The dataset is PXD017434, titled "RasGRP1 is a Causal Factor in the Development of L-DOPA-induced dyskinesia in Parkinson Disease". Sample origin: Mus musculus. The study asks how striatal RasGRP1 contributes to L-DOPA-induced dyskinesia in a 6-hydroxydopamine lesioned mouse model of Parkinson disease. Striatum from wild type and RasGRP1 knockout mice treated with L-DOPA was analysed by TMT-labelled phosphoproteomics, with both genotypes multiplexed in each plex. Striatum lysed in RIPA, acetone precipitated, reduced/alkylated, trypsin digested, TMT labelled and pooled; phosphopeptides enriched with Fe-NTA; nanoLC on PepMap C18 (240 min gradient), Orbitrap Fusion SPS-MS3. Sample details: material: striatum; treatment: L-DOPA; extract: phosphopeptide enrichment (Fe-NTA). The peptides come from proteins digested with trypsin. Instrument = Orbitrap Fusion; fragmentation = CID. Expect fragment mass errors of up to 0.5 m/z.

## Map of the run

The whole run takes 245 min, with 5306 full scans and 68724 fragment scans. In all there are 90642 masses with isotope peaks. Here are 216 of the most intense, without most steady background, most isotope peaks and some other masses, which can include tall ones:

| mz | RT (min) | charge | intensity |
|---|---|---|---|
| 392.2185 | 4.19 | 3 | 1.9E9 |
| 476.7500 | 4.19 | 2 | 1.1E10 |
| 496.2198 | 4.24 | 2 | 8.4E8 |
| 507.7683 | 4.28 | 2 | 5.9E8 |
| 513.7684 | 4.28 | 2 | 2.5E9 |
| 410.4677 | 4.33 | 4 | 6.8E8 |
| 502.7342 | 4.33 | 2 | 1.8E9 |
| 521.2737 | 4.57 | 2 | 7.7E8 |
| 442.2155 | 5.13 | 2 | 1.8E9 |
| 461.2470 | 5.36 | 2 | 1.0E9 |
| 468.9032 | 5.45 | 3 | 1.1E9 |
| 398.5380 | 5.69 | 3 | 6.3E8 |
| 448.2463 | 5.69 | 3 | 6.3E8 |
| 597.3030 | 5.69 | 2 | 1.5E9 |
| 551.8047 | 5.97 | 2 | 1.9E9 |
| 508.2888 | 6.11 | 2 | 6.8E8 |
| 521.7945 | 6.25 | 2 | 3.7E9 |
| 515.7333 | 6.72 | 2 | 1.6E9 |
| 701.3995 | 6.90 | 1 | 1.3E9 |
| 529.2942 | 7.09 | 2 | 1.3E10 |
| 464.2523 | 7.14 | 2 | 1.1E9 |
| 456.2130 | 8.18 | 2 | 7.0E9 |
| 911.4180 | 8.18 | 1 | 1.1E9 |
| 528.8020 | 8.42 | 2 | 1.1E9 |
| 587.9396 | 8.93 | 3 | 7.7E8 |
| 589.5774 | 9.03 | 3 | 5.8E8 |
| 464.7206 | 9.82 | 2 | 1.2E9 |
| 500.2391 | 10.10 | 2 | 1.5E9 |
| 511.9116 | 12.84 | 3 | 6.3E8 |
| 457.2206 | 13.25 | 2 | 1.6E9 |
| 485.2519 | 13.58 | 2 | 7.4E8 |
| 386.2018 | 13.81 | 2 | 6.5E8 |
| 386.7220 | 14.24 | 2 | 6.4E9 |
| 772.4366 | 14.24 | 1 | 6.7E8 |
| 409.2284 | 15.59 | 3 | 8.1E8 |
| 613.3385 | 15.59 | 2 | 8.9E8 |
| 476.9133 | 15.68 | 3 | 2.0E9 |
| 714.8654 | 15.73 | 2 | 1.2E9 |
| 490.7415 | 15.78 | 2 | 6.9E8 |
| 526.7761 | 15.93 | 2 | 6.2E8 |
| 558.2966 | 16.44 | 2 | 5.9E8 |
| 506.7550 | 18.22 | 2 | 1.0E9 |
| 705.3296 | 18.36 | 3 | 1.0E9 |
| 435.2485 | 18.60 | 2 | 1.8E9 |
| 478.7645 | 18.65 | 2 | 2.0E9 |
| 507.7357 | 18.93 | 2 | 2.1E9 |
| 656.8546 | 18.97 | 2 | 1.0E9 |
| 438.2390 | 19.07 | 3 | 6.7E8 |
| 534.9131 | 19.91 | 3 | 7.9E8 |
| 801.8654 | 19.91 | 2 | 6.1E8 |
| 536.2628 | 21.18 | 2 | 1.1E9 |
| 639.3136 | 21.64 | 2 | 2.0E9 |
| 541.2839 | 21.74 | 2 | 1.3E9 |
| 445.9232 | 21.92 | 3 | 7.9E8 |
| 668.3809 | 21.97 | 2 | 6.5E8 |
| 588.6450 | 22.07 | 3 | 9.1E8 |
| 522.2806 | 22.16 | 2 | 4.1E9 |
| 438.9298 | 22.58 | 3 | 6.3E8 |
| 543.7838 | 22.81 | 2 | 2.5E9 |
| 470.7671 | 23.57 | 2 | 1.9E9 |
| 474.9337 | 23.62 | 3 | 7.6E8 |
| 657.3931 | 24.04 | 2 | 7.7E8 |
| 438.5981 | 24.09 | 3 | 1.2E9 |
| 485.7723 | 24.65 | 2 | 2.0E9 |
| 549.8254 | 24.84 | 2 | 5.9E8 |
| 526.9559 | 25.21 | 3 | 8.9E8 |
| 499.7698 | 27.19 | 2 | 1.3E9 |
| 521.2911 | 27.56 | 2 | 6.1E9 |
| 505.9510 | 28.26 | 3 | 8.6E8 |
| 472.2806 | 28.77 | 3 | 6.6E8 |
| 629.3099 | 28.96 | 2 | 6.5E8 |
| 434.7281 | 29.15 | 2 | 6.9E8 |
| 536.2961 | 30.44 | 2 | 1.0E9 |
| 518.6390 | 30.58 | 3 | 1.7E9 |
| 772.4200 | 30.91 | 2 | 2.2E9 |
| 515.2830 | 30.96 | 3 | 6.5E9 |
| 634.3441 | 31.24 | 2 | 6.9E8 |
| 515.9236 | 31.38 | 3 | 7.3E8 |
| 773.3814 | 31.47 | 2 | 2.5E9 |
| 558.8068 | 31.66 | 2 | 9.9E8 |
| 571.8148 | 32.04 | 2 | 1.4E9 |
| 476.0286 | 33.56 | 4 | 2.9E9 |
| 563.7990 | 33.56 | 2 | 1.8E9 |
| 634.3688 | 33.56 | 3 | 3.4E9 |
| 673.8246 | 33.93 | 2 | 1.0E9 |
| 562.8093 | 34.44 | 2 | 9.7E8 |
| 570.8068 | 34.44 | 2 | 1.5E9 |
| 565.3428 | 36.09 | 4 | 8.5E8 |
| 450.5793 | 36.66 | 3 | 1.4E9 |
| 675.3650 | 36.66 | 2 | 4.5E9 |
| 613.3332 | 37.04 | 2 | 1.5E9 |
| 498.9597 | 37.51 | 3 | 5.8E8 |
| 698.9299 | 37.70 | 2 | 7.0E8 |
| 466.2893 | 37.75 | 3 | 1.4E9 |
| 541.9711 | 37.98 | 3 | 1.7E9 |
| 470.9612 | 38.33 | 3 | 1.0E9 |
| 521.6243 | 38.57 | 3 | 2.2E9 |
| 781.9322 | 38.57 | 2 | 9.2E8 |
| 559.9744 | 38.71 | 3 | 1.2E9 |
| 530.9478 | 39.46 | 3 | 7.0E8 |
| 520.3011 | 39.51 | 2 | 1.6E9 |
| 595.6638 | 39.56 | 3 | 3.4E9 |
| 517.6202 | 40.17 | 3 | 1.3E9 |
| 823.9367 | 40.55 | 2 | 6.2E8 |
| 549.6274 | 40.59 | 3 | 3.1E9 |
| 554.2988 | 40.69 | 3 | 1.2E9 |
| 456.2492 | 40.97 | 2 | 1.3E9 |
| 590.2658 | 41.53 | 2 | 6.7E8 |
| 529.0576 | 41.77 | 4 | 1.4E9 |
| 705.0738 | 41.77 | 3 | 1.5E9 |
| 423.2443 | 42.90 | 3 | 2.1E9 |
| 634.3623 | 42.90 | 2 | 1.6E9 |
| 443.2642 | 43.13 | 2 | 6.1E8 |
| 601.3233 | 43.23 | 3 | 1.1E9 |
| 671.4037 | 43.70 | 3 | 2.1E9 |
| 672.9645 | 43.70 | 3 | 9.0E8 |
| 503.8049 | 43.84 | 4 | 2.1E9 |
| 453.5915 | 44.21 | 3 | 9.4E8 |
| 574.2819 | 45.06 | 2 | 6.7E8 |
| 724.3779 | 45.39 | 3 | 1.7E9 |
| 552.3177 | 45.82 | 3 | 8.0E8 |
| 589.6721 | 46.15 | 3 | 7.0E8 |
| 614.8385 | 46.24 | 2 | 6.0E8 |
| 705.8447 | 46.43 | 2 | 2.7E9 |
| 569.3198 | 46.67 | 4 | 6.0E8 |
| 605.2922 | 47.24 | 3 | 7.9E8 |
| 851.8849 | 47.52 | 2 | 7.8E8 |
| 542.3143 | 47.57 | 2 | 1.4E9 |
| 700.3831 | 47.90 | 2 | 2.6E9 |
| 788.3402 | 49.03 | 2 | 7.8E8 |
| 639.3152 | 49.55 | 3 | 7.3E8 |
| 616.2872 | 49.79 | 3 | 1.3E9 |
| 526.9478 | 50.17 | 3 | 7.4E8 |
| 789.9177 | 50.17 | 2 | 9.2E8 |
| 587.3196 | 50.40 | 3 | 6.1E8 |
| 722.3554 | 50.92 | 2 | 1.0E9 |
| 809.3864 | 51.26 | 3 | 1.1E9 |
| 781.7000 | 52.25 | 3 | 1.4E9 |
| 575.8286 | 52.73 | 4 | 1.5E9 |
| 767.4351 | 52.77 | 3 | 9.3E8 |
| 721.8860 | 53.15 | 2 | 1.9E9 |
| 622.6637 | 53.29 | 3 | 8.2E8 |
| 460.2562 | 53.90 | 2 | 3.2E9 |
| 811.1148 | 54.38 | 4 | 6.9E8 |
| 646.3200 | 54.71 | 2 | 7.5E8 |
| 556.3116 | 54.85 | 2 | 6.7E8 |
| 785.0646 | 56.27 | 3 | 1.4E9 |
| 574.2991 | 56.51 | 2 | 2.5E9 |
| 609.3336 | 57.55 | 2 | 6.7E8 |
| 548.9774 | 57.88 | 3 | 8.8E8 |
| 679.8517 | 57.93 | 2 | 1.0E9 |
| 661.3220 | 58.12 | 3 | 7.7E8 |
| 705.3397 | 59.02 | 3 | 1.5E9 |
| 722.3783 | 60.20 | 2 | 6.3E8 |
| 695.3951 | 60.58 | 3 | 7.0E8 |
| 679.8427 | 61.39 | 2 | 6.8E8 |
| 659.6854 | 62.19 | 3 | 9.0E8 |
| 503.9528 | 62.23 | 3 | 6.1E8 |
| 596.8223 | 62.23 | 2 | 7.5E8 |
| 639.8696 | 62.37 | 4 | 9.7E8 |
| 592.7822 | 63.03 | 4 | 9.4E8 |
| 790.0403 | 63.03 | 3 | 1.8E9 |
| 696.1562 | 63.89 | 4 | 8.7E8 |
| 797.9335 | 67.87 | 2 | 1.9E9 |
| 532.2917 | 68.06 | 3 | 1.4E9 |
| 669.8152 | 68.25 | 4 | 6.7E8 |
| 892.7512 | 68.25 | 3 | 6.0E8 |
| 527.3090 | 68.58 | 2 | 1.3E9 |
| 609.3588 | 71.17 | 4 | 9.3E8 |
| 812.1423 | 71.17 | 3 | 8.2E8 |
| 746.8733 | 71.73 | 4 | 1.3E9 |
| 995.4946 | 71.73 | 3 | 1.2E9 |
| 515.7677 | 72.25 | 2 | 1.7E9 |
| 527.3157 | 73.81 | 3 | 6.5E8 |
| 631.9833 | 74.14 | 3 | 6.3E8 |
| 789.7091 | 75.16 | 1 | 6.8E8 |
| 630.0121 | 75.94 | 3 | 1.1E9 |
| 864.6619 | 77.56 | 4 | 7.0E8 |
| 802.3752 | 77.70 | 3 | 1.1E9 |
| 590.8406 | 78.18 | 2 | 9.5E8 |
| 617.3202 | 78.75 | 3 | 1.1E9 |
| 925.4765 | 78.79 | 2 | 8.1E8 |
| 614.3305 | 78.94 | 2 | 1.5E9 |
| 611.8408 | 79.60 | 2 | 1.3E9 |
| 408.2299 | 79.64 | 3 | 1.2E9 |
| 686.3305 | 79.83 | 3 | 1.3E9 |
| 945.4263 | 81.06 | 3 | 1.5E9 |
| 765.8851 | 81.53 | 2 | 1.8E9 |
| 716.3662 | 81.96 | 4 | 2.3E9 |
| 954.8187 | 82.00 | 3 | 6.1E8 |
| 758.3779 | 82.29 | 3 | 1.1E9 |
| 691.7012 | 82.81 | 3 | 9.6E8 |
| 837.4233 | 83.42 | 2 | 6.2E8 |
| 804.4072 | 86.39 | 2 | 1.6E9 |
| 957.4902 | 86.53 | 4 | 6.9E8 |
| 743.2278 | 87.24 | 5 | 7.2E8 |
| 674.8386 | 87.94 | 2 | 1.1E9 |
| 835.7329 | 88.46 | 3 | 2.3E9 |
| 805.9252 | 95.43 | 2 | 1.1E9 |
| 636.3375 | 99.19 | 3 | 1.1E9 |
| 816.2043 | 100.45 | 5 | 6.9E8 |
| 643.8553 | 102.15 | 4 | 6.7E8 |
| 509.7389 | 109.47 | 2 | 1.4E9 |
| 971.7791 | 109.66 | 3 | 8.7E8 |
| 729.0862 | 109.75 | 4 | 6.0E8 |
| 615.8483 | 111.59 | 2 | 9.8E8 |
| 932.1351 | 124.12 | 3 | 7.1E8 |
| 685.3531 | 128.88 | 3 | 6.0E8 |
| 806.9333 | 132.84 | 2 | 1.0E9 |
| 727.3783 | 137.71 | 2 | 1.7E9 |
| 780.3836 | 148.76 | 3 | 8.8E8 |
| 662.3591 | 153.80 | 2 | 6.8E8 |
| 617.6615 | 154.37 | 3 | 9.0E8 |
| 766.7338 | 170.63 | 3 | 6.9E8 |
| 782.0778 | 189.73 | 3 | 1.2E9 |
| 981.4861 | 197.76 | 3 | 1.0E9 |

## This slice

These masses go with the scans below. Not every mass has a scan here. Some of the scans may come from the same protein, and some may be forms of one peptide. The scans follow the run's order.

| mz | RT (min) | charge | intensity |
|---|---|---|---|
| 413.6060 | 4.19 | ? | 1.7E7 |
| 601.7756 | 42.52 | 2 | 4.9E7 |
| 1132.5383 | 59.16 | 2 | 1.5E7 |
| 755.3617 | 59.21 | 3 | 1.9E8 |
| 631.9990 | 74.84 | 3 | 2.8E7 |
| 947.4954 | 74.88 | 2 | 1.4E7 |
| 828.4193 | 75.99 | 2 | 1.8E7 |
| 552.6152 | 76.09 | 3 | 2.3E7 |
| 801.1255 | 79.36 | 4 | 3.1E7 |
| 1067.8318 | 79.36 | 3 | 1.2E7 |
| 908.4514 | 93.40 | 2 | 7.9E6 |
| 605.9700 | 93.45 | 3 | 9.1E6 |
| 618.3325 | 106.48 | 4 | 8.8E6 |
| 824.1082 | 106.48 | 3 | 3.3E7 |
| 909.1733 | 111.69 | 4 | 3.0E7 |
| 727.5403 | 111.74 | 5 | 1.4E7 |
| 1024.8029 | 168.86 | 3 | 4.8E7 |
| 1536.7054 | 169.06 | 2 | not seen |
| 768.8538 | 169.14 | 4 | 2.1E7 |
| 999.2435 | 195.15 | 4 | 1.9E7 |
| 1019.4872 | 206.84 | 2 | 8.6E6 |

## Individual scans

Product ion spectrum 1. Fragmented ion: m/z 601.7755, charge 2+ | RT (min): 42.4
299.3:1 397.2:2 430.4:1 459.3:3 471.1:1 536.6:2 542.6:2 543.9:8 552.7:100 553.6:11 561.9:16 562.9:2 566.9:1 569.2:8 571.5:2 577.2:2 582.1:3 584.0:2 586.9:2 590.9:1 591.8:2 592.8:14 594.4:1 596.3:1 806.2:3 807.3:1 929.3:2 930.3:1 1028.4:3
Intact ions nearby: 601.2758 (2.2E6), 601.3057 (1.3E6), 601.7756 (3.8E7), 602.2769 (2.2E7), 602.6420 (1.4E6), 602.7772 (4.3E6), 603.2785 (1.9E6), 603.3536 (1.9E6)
What each peak is:
prec-H3PO4²⁺ 552.7
prec-H2O²⁺ 592.8
y7 806.2
y4 459.3
b7 1028.4
b6 929.3
b7-H3PO4 930.3
y7+i 807.3
b2-H3PO4 430.4
Shortlist:
1. (tmt)-S(ph)MSENAVR (0.98)
Protein: Mitochondrial fission factor (Mff, Q6PCP5)

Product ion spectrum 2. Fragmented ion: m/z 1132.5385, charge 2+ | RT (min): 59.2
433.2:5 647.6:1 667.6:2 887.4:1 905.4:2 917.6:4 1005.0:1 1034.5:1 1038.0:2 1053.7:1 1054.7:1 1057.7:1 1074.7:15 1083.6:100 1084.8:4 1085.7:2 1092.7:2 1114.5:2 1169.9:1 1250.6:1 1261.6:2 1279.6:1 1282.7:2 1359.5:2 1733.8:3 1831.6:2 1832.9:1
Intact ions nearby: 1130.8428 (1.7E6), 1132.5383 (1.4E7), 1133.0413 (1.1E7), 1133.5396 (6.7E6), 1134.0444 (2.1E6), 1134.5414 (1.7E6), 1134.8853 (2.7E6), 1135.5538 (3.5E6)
What each peak is:
prec-H3PO4²⁺ 1083.6
y2 433.2
b5 917.6
b12-H3PO4 1733.8
y6 905.4
b12 1831.6
b8-H3PO4 1261.6
b8 1359.5
Shortlist:
1. (tmt)-K(tmt)GTGDC(cam)S(ph)DEEVDGK(tmt) (0.85)
2. (tmt)-K(tmt)GT(ph)GDC(cam)SDEEVDGK(tmt) (0.05)
Protein: Myosin-9 (Myh9, Q8VDD5)

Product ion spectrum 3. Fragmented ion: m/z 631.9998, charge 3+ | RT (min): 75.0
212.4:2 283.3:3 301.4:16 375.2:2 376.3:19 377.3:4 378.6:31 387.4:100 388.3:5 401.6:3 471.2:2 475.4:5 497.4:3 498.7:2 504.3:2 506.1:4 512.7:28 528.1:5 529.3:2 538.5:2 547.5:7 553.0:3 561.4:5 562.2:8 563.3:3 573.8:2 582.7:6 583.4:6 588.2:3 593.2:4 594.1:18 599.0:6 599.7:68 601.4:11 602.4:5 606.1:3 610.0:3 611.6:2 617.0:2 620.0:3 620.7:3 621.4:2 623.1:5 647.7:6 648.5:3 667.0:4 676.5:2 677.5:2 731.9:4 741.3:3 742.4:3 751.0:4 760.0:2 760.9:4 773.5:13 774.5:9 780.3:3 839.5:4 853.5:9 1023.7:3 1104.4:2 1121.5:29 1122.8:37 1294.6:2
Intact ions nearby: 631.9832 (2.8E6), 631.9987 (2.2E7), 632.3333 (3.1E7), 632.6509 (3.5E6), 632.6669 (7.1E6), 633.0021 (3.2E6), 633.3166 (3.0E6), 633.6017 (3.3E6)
What each peak is:
y5²⁺ 387.4
prec-H3PO4³⁺ 599.7
b9 1121.5
b9-H3PO4²⁺ 512.7
y1 376.3
y5 773.5
y2 475.4
y1+i 377.3
b11²⁺ 667.0
b6 839.5
b8²⁺ 497.4
y10-H3PO4²⁺ 620.0
y4 676.5
b13²⁺ 760.0
Shortlist:
1. (tmt)-LGASNS(ph)PGQPNSVK(tmt) (0.95)
Protein: RNA-binding protein 25 (Rbm25, B2RY56)

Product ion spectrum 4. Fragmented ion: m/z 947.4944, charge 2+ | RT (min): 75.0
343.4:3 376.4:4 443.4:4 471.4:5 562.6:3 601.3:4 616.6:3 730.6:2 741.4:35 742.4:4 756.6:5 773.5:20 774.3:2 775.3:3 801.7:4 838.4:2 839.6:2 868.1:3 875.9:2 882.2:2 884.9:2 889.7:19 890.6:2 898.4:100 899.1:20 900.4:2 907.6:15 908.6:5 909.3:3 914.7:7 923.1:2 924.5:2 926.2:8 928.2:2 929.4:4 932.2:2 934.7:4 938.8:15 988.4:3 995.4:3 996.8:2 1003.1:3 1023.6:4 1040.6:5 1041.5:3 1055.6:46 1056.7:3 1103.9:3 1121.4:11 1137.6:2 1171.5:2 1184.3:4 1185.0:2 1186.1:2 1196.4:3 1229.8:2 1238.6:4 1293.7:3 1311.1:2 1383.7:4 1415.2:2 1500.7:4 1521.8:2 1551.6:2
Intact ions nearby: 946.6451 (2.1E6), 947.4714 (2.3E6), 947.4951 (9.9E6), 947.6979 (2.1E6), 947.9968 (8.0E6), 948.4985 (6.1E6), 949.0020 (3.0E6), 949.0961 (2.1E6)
The same neutral mass as scan 3, in a different charge state and at about the same time. The peaks in common include that scan's b9, y1 and y5.
What each peak is:
prec-H3PO4²⁺ 898.4
y8 1055.6
b6-H3PO4 741.4
y5 773.5
prec-H2O²⁺ 938.8
b9 1121.4
y5-NH3 756.6
b3 471.4
b13-H2O 1500.7
y1 376.4
b9-H3PO4 1023.6
b6-H3PO4+i 742.4
a3 443.4
y10-H3PO4 1238.6
y8+i 1056.7
b1 343.4
y5+i 774.3
y13 1551.6
b7-H3PO4 838.4
Shortlist:
1. (tmt)-LGASNS(ph)PGQPNSVK(tmt) (0.90)
2. (tmt)-LGAS(ph)NSPGQPNSVK(tmt) (0.10)
Protein: RNA-binding protein 25 (Rbm25, B2RY56)

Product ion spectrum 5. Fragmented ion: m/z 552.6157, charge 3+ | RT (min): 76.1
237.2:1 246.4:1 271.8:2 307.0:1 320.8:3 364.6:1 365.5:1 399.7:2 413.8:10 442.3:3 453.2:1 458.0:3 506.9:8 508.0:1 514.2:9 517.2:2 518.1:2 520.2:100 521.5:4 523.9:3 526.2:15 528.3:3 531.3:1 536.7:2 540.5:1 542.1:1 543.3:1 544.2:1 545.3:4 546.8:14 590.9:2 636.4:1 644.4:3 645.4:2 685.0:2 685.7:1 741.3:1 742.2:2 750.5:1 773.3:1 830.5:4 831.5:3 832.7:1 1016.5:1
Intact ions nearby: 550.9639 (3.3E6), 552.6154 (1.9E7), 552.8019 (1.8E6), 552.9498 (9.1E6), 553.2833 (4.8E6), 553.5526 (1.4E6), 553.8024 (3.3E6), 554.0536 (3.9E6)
What each peak is:
prec-H3PO4³⁺ 520.2
prec-H2O³⁺ 546.8
b5²⁺ 413.8
b7²⁺ 506.9
y5 545.3
y8 830.5
b7-H3PO4²⁺ 458.0
b6²⁺ 442.3
y6 644.4
b3²⁺ 320.8
y5-NH3 528.3
b3-H3PO4²⁺ 271.8
b9-H2O²⁺ 590.9
Shortlist:
1. (tmt)-SRS(ph)GEGEVSGLLR (0.85)
2. (tmt)-S(ph)RSGEGEVSGLLR (0.10)
Protein: Transcription intermediary factor 1-beta (Trim28, Q62318)

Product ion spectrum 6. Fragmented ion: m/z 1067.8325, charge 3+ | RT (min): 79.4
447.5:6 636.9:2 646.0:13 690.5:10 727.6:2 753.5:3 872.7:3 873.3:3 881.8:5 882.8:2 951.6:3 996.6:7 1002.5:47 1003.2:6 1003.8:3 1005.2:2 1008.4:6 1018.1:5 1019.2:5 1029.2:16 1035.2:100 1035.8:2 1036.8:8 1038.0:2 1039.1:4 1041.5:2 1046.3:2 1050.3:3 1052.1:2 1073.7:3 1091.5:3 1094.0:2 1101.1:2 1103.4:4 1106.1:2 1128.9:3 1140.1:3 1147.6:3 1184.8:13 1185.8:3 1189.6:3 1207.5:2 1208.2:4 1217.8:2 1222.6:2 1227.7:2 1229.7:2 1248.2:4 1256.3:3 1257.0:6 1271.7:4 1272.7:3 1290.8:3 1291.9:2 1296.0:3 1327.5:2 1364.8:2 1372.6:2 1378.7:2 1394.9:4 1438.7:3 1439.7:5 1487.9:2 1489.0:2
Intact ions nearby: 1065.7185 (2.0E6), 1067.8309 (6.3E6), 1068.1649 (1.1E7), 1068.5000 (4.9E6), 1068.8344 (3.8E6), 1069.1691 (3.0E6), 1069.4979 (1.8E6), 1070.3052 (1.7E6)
What each peak is:
prec-H3PO4³⁺ 1035.2
y9²⁺ 646.0
y5 690.5
y2 447.5
b8 1439.7
b18-H3PO4²⁺ 1271.7
y9 1290.8
y18-H3PO4²⁺ 1140.1
b3-H3PO4 727.6
b16-H3PO4²⁺ 1207.5
b20-H3PO4²⁺ 1364.8
y9+i 1291.9
Shortlist:
1. (tmt)-K(tmt)GT(ph)GDC(cam)S(ph)DEEVDGK(tmt)ADGADAK(tmt) (0.90)
Protein: Myosin-9 (Myh9, Q8VDD5)

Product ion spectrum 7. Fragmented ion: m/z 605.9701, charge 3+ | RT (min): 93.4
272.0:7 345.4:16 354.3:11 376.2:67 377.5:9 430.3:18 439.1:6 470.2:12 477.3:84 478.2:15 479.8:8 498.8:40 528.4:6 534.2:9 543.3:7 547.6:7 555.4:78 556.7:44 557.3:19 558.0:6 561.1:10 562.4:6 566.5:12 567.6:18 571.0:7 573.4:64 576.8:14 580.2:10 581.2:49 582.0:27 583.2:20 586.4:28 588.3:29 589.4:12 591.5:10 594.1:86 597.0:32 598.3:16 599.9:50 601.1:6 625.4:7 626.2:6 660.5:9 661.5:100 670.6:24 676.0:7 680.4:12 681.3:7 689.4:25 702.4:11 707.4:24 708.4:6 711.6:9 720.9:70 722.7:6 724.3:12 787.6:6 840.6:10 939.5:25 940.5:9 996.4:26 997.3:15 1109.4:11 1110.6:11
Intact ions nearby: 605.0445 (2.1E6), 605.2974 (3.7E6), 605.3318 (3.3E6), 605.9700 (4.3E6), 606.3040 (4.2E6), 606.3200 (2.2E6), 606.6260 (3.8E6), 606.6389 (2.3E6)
What each peak is:
b10-H2O²⁺ 661.5
y2 477.3
b8²⁺ 555.4
b11²⁺ 720.9
y1 376.2
prec-H3PO4³⁺ 573.4
prec-H2O³⁺ 599.9
b9-H3PO4²⁺ 556.7
b7²⁺ 498.8
b9-H2O²⁺ 597.0
y3-H2O 588.3
b7 996.4
y4-H2O 689.4
b6 939.5
y4 707.4
b10²⁺ 670.6
y6-H2O²⁺ 430.3
y2+i 478.2
b7+i 997.3
b4 680.4
y3-H2O+i 589.4
b6²⁺ 470.2
y4²⁺ 354.3
b8 1109.4
b6+i 940.5
y7-H2O²⁺ 479.8
b4+i 681.3
y6²⁺ 439.1
y4+i 708.4
Shortlist:
1. (tmt)-GS(ph)PEC(cam)VGLTETK(tmt) (0.99)
Protein: Stromal interaction molecule 2 (Stim2, P83093)

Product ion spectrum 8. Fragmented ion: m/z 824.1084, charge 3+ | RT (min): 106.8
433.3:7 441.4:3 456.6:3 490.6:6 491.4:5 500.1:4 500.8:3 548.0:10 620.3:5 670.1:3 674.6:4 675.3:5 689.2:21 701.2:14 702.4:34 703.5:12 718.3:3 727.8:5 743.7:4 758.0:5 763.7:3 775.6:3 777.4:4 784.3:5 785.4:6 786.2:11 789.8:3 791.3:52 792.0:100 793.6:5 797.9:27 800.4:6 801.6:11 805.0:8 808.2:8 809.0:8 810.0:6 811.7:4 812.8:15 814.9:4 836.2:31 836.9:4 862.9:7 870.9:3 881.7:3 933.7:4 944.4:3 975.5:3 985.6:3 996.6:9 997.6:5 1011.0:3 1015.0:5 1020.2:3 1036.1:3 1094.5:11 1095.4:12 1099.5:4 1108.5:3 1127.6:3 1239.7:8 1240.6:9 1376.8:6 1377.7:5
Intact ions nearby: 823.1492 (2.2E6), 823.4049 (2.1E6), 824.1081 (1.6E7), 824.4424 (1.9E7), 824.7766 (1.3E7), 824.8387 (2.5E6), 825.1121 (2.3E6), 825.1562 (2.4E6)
What each peak is:
prec-H3PO4³⁺ 791.3
y5 702.4
b14-H3PO4²⁺ 836.2
b11²⁺ 689.2
b5 701.2
y5+i 703.5
y12²⁺ 786.2
b13²⁺ 801.6
y8 1094.5
y8²⁺ 548.0
y8-H3PO4 996.6
b10 1239.7
y2 433.3
b11 1376.8
b11+i 1377.7
b10²⁺ 620.3
Shortlist:
1. (tmt)-SSSPLPTVQLHPQS(ph)PTAGK(tmt) (0.98)
Protein: Protocadherin 7 (Pcdh7, A0A0A6YY83)

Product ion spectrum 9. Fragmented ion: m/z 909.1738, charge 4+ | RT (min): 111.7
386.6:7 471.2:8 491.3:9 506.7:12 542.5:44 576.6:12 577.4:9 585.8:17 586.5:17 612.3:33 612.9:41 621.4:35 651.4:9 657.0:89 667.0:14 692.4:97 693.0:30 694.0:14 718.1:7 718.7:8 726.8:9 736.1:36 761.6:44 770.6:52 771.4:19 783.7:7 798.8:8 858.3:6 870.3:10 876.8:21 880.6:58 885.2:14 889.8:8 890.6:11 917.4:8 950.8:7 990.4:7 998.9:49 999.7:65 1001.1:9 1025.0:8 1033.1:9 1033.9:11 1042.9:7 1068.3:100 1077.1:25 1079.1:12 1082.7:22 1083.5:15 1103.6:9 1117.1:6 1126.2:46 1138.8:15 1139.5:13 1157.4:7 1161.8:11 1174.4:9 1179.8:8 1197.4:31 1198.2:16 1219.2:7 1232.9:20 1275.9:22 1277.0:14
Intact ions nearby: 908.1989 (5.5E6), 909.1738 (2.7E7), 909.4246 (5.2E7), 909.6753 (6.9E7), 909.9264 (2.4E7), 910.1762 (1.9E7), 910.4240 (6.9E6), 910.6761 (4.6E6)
What each peak is:
b14²⁺ 692.4
b13²⁺ 657.0
b16-H3PO4²⁺ 770.6
y19²⁺ 998.9
y21²⁺ 1126.2
b10²⁺ 542.5
b15²⁺ 736.1
b12²⁺ 621.4
y23²⁺ or b26-H3PO4²⁺ 1197.4
y21-H3PO4²⁺ 1077.1
y20²⁺ 1082.7
y25²⁺ 1275.9
y24²⁺ 1232.9
b11²⁺ 585.8
y22²⁺ 1161.8
y5 651.4
b23-H3PO4²⁺ 1033.1
y4 491.3
b8²⁺ 471.2
y7 917.4
y18²⁺ 950.8
y21-H2O²⁺ 1117.1
Shortlist:
1. (tmt)-RPAASSAAAASAAASS(ph)PAGGGGEAQELLEHC(cam)GVC(cam)R (0.80)
2. (tmt)-RPAASSAAAASAAAS(ph)SPAGGGGEAQELLEHC(cam)GVC(cam)R (0.20)
Protein: Transcription intermediary factor 1-beta (Trim28, Q62318)

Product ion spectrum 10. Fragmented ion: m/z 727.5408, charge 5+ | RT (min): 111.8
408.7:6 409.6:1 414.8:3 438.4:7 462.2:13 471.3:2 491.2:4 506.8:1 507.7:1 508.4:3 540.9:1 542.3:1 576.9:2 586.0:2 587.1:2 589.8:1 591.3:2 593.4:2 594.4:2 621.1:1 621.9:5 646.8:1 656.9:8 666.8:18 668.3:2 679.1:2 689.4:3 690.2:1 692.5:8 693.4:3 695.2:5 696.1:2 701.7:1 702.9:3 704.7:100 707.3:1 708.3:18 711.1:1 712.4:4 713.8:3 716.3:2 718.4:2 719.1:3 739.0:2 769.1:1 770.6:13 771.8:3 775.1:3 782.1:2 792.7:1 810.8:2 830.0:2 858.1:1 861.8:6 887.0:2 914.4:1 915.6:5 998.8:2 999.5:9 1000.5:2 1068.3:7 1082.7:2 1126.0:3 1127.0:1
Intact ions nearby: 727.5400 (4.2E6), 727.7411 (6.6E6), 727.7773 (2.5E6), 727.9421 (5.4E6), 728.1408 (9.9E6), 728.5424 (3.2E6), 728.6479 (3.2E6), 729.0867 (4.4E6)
What each peak is:
prec-H3PO4⁵⁺ 708.3
y19³⁺ 666.8
b16-H3PO4²⁺ 770.6
b13²⁺ 656.9
b5 712.4
y4 491.2
y21²⁺ 1126.0
b11²⁺ 586.0
b8²⁺ 471.3
Shortlist:
1. (tmt)-RPAASSAAAASAAASS(ph)PAGGGGEAQELLEHC(cam)GVC(cam)R (0.80)
2. (tmt)-RPAASSAAAASAAAS(ph)SPAGGGGEAQELLEHC(cam)GVC(cam)R (0.05)
Protein: Transcription intermediary factor 1-beta (Trim28, Q62318)

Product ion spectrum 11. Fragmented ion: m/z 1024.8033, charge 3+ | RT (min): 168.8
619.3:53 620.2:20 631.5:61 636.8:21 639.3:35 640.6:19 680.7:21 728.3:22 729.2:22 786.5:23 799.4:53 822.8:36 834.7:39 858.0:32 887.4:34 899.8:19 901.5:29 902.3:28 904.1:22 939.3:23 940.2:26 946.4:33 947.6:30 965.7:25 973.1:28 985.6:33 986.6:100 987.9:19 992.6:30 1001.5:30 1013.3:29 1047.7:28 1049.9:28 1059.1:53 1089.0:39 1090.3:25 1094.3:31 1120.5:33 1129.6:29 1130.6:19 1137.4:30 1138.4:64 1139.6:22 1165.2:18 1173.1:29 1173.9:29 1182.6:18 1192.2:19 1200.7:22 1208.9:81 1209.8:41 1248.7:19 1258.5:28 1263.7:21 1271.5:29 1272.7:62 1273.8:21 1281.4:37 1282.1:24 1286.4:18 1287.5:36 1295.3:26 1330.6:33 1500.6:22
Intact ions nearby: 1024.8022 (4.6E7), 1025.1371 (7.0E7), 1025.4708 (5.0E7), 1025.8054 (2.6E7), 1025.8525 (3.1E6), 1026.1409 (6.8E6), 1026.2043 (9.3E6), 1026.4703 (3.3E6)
What each peak is:
y26²⁺ 1208.9
y12²⁺ 631.5
y4 619.3
b10 799.4
y7 834.7
b21²⁺ 822.8
b8-H2O 639.3
y29²⁺ or y13-H3PO4 1330.6
b27²⁺ 1120.5
y17²⁺ 858.0
y23²⁺ 1094.3
y24²⁺ 1137.4
prec-H3PO4³⁺ 992.6
y18²⁺ 901.5
b14 1129.6
b16 1271.5
y25²⁺ 1173.1
b15 1200.7
b19 1500.6
b9 728.3
y4+i 620.2
b29²⁺ 1192.2
b14+i 1130.6
b15-H2O 1182.6
Shortlist:
1. (ac)-AASAAATAAASAATAASAASGS(ph)PGSGEGSAGGEK(tmt) (0.60)
2. (ac)-AASAAATAAASAATAASAAS(ph)GSPGSGEGSAGGEK(tmt) (0.25)
Protein: Transcription intermediary factor 1-beta (Trim28, Q62318)

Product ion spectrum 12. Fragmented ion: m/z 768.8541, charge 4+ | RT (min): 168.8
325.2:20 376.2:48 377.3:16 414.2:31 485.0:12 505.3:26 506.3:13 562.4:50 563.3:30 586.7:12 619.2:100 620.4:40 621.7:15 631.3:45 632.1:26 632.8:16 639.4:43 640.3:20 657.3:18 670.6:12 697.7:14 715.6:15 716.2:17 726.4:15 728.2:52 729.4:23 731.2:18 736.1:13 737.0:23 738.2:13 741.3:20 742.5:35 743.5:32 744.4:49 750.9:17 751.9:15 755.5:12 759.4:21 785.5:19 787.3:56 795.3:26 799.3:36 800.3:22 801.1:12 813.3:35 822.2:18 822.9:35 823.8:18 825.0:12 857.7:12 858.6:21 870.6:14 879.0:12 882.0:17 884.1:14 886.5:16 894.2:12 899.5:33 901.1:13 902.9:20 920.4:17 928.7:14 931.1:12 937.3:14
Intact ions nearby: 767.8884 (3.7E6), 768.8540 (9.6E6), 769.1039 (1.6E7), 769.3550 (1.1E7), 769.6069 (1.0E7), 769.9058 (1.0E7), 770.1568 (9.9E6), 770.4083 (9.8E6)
What each peak is:
y4 619.2
b9 728.2
y3 562.4
prec-H3PO4⁴⁺ 744.4
y1 376.2
y12²⁺ 631.3
y4+i 620.4
b10 799.3
b21²⁺ 822.9
b5 414.2
y2 505.3
b9+i 729.4
b10+i 800.3
y6-H2O 759.4
b8 657.3
b19²⁺ 750.9
y1+i 377.3
b18²⁺ 715.6
y19²⁺ 937.3
y17²⁺ or b22-H3PO4²⁺ 857.7
Shortlist:
1. (ac)-AASAAATAAASAATAASAASGS(ph)PGSGEGSAGGEK(tmt) (0.75)
2. (ac)-AASAAATAAASAATAASAAS(ph)GSPGSGEGSAGGEK(tmt) (0.05)
Protein: Transcription intermediary factor 1-beta (Trim28, Q62318)

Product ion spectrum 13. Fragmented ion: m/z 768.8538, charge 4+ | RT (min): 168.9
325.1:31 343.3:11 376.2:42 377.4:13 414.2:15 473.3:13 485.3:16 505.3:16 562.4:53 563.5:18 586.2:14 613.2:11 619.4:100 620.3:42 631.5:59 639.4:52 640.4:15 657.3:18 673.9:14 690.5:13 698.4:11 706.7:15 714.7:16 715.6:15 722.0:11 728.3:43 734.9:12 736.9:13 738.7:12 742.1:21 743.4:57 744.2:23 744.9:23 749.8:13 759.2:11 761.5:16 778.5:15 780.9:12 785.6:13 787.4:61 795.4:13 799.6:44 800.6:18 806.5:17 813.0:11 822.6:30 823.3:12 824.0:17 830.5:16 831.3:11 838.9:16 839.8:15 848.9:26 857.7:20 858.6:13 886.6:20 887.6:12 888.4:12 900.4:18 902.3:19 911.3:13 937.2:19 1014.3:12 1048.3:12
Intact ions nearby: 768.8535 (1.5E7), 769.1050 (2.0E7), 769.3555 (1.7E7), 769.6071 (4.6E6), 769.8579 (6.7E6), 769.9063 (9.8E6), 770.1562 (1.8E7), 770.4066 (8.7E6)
What each peak is:
y4 619.4
y12²⁺ 631.5
y14²⁺ 743.4
y3 562.4
b9 728.3
y1 376.2
y4+i 620.3
y16²⁺ or b21²⁺ 822.6
b8 657.3
y3+i 563.5
y2 505.3
b6 485.3
b5 414.2
b20-H2O²⁺ 785.6
y5 690.5
y1+i 377.4
Shortlist:
1. (ac)-AASAAATAAASAATAASAASGS(ph)PGSGEGSAGGEK(tmt) (0.60)
2. (ac)-AASAAATAAASAATAASAAS(ph)GSPGSGEGSAGGEK(tmt) (0.10)
3. (ac)-AASAAATAAASAATAAS(ph)AASGSPGSGEGSAGGEK(tmt) (0.05)
4. (ac)-AASAAATAAASAATAASAASGSPGSGEGS(ph)AGGEK(tmt) (0.05)
Protein: Transcription intermediary factor 1-beta (Trim28, Q62318)

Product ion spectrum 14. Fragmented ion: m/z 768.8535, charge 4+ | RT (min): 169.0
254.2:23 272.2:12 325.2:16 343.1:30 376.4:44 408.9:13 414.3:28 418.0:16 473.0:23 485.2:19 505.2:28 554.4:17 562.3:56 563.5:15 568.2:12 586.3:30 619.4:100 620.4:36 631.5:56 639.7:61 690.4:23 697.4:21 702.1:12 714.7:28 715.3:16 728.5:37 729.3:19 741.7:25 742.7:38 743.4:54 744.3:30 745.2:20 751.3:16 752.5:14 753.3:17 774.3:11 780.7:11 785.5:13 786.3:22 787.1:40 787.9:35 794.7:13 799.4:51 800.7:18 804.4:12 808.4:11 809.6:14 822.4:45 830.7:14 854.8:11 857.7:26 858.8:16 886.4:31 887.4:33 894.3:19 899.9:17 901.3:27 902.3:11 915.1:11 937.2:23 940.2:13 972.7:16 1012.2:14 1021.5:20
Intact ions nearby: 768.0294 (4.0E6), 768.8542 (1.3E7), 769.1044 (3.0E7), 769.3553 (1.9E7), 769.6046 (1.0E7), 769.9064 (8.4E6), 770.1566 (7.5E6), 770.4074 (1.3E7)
What each peak is:
y4 619.4
y12²⁺ 631.5
y3 562.3
y14²⁺ 743.4
b10 799.4
y16²⁺ or b21²⁺ 822.4
y1 376.4
y15²⁺ 787.1
b9 728.5
y4+i 620.4
b11 886.4
b4 343.1
b7 586.3
y2 505.2
b5 414.3
b22-H3PO4²⁺ or y17²⁺ 857.7
b3-H2O 254.2
y19²⁺ 937.2
y5 690.4
b6 485.2
y10²⁺ 554.4
y20²⁺ 972.7
b4-H2O 325.2
y3+i 563.5
b20²⁺ 794.7
b20-H2O²⁺ 785.5
b3 272.2
Shortlist:
1. (ac)-AASAAATAAASAATAASAASGS(ph)PGSGEGSAGGEK(tmt) (0.85)
Protein: Transcription intermediary factor 1-beta (Trim28, Q62318)

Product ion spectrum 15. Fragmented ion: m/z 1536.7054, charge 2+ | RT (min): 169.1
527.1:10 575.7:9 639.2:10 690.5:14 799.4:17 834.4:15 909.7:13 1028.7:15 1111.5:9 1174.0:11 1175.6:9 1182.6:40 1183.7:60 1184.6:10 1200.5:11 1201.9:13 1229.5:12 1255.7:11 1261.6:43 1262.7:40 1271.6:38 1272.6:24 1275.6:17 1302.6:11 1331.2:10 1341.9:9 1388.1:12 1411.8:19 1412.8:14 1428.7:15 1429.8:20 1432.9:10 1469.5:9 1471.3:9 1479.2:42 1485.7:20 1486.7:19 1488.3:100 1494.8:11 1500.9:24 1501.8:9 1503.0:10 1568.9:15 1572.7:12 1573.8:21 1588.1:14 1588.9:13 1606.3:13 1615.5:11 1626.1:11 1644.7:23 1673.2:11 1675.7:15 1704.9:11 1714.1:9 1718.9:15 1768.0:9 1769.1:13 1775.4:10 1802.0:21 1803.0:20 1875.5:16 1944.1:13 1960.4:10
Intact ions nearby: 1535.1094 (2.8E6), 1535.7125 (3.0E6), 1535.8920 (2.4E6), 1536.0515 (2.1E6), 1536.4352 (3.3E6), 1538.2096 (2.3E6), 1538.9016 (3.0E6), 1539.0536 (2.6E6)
What each peak is:
y12 1261.6
y12+i 1262.7
b15-H2O 1182.6
b16 1271.6
b19 1500.9
b16+i 1272.6
b21 1644.7
y18 1802.0
y18+i 1803.0
y14 1485.7
b18 1429.8
b18-H2O 1411.8
y14+i 1486.7
b10 799.4
b13 1028.7
y7 834.4
y13 1428.7
b18-H2O+i 1412.8
y5 690.5
y20 1944.1
y15 1572.7
b15 1200.5
b8-H2O 639.2
b19+i 1501.8
b14-H2O 1111.5
Shortlist:
1. (ac)-AASAAATAAASAATAASAASGS(ph)PGSGEGSAGGEK(tmt) (0.85)
Protein: Transcription intermediary factor 1-beta (Trim28, Q62318)

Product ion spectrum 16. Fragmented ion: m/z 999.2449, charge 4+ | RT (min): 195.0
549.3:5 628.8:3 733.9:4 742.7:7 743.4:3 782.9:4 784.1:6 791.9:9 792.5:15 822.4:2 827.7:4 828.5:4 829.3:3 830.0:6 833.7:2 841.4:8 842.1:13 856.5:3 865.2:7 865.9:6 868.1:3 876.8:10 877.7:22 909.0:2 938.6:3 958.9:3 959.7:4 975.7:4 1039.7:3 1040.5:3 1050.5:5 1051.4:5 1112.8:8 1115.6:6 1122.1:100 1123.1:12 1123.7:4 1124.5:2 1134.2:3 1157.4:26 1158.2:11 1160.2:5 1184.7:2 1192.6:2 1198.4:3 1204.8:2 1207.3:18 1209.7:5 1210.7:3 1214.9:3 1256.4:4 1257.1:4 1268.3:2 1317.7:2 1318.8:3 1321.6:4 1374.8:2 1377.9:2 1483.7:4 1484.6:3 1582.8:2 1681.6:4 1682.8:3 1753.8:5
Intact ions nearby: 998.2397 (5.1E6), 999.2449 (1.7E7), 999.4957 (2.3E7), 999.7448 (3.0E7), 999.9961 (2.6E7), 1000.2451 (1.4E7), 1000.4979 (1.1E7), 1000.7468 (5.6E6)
What each peak is:
y23²⁺ 1157.4
b16²⁺ or b17-H3PO4²⁺ 876.8
b14²⁺ 791.9
y9 1050.5
y4 549.3
y25²⁺ 1256.4
b13 1483.7
b13+i 1484.6
b19²⁺ 1039.7
y19²⁺ 958.9
y12 1317.7
b10 1184.7
y13 1374.8
b14 1582.8
Shortlist:
1. (tmt)-LAS(ph)PSGSTSSGLEVVAPEVTSAPVSGPGILDDSATIC(cam)R (0.25)
2. (tmt)-LASPSGS(ph)TSSGLEVVAPEVTSAPVSGPGILDDSATIC(cam)R (0.15)
3. (tmt)-LASPSGSTS(ph)SGLEVVAPEVTSAPVSGPGILDDSATIC(cam)R (0.15)
4. (tmt)-LASPSGSTSS(ph)GLEVVAPEVTSAPVSGPGILDDSATIC(cam)R (0.15)
Protein: Transcription intermediary factor 1-beta (Trim28, Q62318), if the peptide is right

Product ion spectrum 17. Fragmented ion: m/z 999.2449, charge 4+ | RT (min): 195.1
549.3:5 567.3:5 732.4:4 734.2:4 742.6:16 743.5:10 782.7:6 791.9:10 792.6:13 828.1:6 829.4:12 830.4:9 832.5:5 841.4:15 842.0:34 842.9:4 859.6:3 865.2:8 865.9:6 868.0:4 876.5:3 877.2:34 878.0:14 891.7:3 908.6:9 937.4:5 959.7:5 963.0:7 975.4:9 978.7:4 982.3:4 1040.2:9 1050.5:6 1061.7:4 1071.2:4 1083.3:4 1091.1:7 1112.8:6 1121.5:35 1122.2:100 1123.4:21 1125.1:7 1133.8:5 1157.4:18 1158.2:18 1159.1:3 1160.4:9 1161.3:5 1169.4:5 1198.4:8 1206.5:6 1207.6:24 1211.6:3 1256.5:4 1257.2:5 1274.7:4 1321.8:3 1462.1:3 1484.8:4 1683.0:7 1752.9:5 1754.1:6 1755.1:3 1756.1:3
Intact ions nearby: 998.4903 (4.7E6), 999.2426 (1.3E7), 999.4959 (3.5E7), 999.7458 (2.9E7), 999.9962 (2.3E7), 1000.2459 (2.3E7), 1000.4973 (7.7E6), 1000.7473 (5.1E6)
What each peak is:
y22²⁺ 1121.5
b16²⁺ 877.2
y23²⁺ 1157.4
b13²⁺ 742.6
b15²⁺ 841.4
y16²⁺ 829.4
b14²⁺ 791.9
b22-H2O²⁺ 1160.4
y18²⁺ 908.6
y17²⁺ 865.2
y9 1050.5
y24²⁺ 1206.5
b16 1752.9
y4 549.3
y8 937.4
b21²⁺ 1133.8
b14-H3PO4 1484.8
Shortlist:
1. (tmt)-LAS(ph)PSGSTSSGLEVVAPEVTSAPVSGPGILDDSATIC(cam)R (0.25)
2. (tmt)-LASPSGSTS(ph)SGLEVVAPEVTSAPVSGPGILDDSATIC(cam)R (0.15)
3. (tmt)-LASPSGSTSS(ph)GLEVVAPEVTSAPVSGPGILDDSATIC(cam)R (0.15)
4. (tmt)-LASPSGS(ph)TSSGLEVVAPEVTSAPVSGPGILDDSATIC(cam)R (0.15)
Protein: Transcription intermediary factor 1-beta (Trim28, Q62318), if the peptide is right

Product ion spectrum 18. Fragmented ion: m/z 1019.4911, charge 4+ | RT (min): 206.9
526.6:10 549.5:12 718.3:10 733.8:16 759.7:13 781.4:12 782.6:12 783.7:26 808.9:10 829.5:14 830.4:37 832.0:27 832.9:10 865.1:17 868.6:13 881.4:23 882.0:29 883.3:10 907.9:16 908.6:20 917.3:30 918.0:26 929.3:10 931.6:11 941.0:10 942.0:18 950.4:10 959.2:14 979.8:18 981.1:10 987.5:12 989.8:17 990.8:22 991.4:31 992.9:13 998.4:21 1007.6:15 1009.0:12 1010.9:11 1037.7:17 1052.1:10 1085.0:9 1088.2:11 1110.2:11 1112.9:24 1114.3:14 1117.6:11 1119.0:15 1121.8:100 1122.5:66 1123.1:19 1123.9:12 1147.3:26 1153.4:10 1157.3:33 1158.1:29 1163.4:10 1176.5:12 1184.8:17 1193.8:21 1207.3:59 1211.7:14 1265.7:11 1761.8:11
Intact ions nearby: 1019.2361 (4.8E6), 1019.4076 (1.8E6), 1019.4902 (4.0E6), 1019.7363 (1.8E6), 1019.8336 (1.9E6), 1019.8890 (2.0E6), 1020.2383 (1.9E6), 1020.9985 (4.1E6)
What each peak is:
y22²⁺ 1121.8
y23²⁺ 1157.3
b16²⁺ 917.3
y18²⁺ 908.6
y17²⁺ 865.1
y19²⁺ 959.2
y16²⁺ 829.5
y4 or b9²⁺ 549.5
b15 1761.8
y10 1163.4
Shortlist:
1. (tmt)-LAS(ph)PSGSTSS(ph)GLEVVAPEVTSAPVSGPGILDDSATIC(cam)R selected as M+1 (0.15)
2. (tmt)-LAS(ph)PSGSTS(ph)SGLEVVAPEVTSAPVSGPGILDDSATIC(cam)R selected as M+1 (0.10)
3. (tmt)-LAS(ph)PSGS(ph)TSSGLEVVAPEVTSAPVSGPGILDDSATIC(cam)R selected as M+1 (0.10)
4. (tmt)-LAS(ph)PS(ph)GSTSSGLEVVAPEVTSAPVSGPGILDDSATIC(cam)R selected as M+1 (0.10)
Protein: Transcription intermediary factor 1-beta (Trim28, Q62318), if the peptide is right

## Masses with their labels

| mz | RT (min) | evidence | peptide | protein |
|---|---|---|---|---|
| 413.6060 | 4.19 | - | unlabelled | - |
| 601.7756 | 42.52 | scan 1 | (tmt)-S(ph)MSENAVR | Mff |
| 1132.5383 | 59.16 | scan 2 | (tmt)-K(tmt)GTGDC(cam)S(ph)DEEVDGK(tmt) (site uncertain) | Myh9 |
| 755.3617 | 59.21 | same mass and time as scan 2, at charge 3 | (tmt)-K(tmt)GTGDC(cam)S(ph)DEEVDGK(tmt) (site uncertain) | Myh9 |
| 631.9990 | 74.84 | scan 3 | (tmt)-LGASNS(ph)PGQPNSVK(tmt) | Rbm25 |
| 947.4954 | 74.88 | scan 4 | (tmt)-LGASNS(ph)PGQPNSVK(tmt) (site uncertain) | Rbm25 |
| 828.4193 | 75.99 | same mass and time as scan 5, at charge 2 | (tmt)-SRS(ph)GEGEVSGLLR (site uncertain) | Trim28 |
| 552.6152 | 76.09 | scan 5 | (tmt)-SRS(ph)GEGEVSGLLR (site uncertain) | Trim28 |
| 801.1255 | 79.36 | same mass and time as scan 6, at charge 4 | (tmt)-K(tmt)GT(ph)GDC(cam)S(ph)DEEVDGK(tmt)ADGADAK(tmt) | Myh9 |
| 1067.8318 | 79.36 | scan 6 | (tmt)-K(tmt)GT(ph)GDC(cam)S(ph)DEEVDGK(tmt)ADGADAK(tmt) | Myh9 |
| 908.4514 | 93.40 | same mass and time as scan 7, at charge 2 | (tmt)-GS(ph)PEC(cam)VGLTETK(tmt) | Stim2 |
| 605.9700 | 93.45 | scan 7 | (tmt)-GS(ph)PEC(cam)VGLTETK(tmt) | Stim2 |
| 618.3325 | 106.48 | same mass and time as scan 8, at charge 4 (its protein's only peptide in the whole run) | (tmt)-SSSPLPTVQLHPQS(ph)PTAGK(tmt) | Pcdh7 (rests on one peptide) |
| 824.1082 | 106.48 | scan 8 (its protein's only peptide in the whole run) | (tmt)-SSSPLPTVQLHPQS(ph)PTAGK(tmt) | Pcdh7 (rests on one peptide) |
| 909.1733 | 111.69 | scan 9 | (tmt)-RPAASSAAAASAAASS(ph)PAGGGGEAQELLEHC(cam)GVC(cam)R (site uncertain) | Trim28 |
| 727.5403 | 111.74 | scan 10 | (tmt)-RPAASSAAAASAAASS(ph)PAGGGGEAQELLEHC(cam)GVC(cam)R (site uncertain) | Trim28 |
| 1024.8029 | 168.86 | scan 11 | (ac)-AASAAATAAASAATAASAASGS(ph)PGSGEGSAGGEK(tmt) (site uncertain) | Trim28 |
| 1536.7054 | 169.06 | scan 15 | (ac)-AASAAATAAASAATAASAASGS(ph)PGSGEGSAGGEK(tmt) | Trim28 |
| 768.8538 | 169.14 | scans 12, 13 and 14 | (ac)-AASAAATAAASAATAASAASGS(ph)PGSGEGSAGGEK(tmt) | Trim28 |
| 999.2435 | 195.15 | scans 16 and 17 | (tmt)-LAS(ph)PSGSTSSGLEVVAPEVTSAPVSGPGILDDSATIC(cam)R (only a guess) | Trim28, if the peptide is right |
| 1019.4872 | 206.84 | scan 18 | (tmt)-LAS(ph)PSGSTSS(ph)GLEVVAPEVTSAPVSGPGILDDSATIC(cam)R selected as M+1 (only a guess) | Trim28, if the peptide is right |

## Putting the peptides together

- Scans 2 and 6: 2 peptides of Myosin-9 (Myh9, Q8VDD5). These scans cover residues 1937-1957 of its 1960 residues.
- Scans 5, 9, 10, 11, 12, 13, 14 and 15: 3 peptides of Transcription intermediary factor 1-beta (Trim28, Q62318). These scans cover residues 2-70 and 471-483 of its 834 residues. Scans 16, 17 and 18 may belong here too.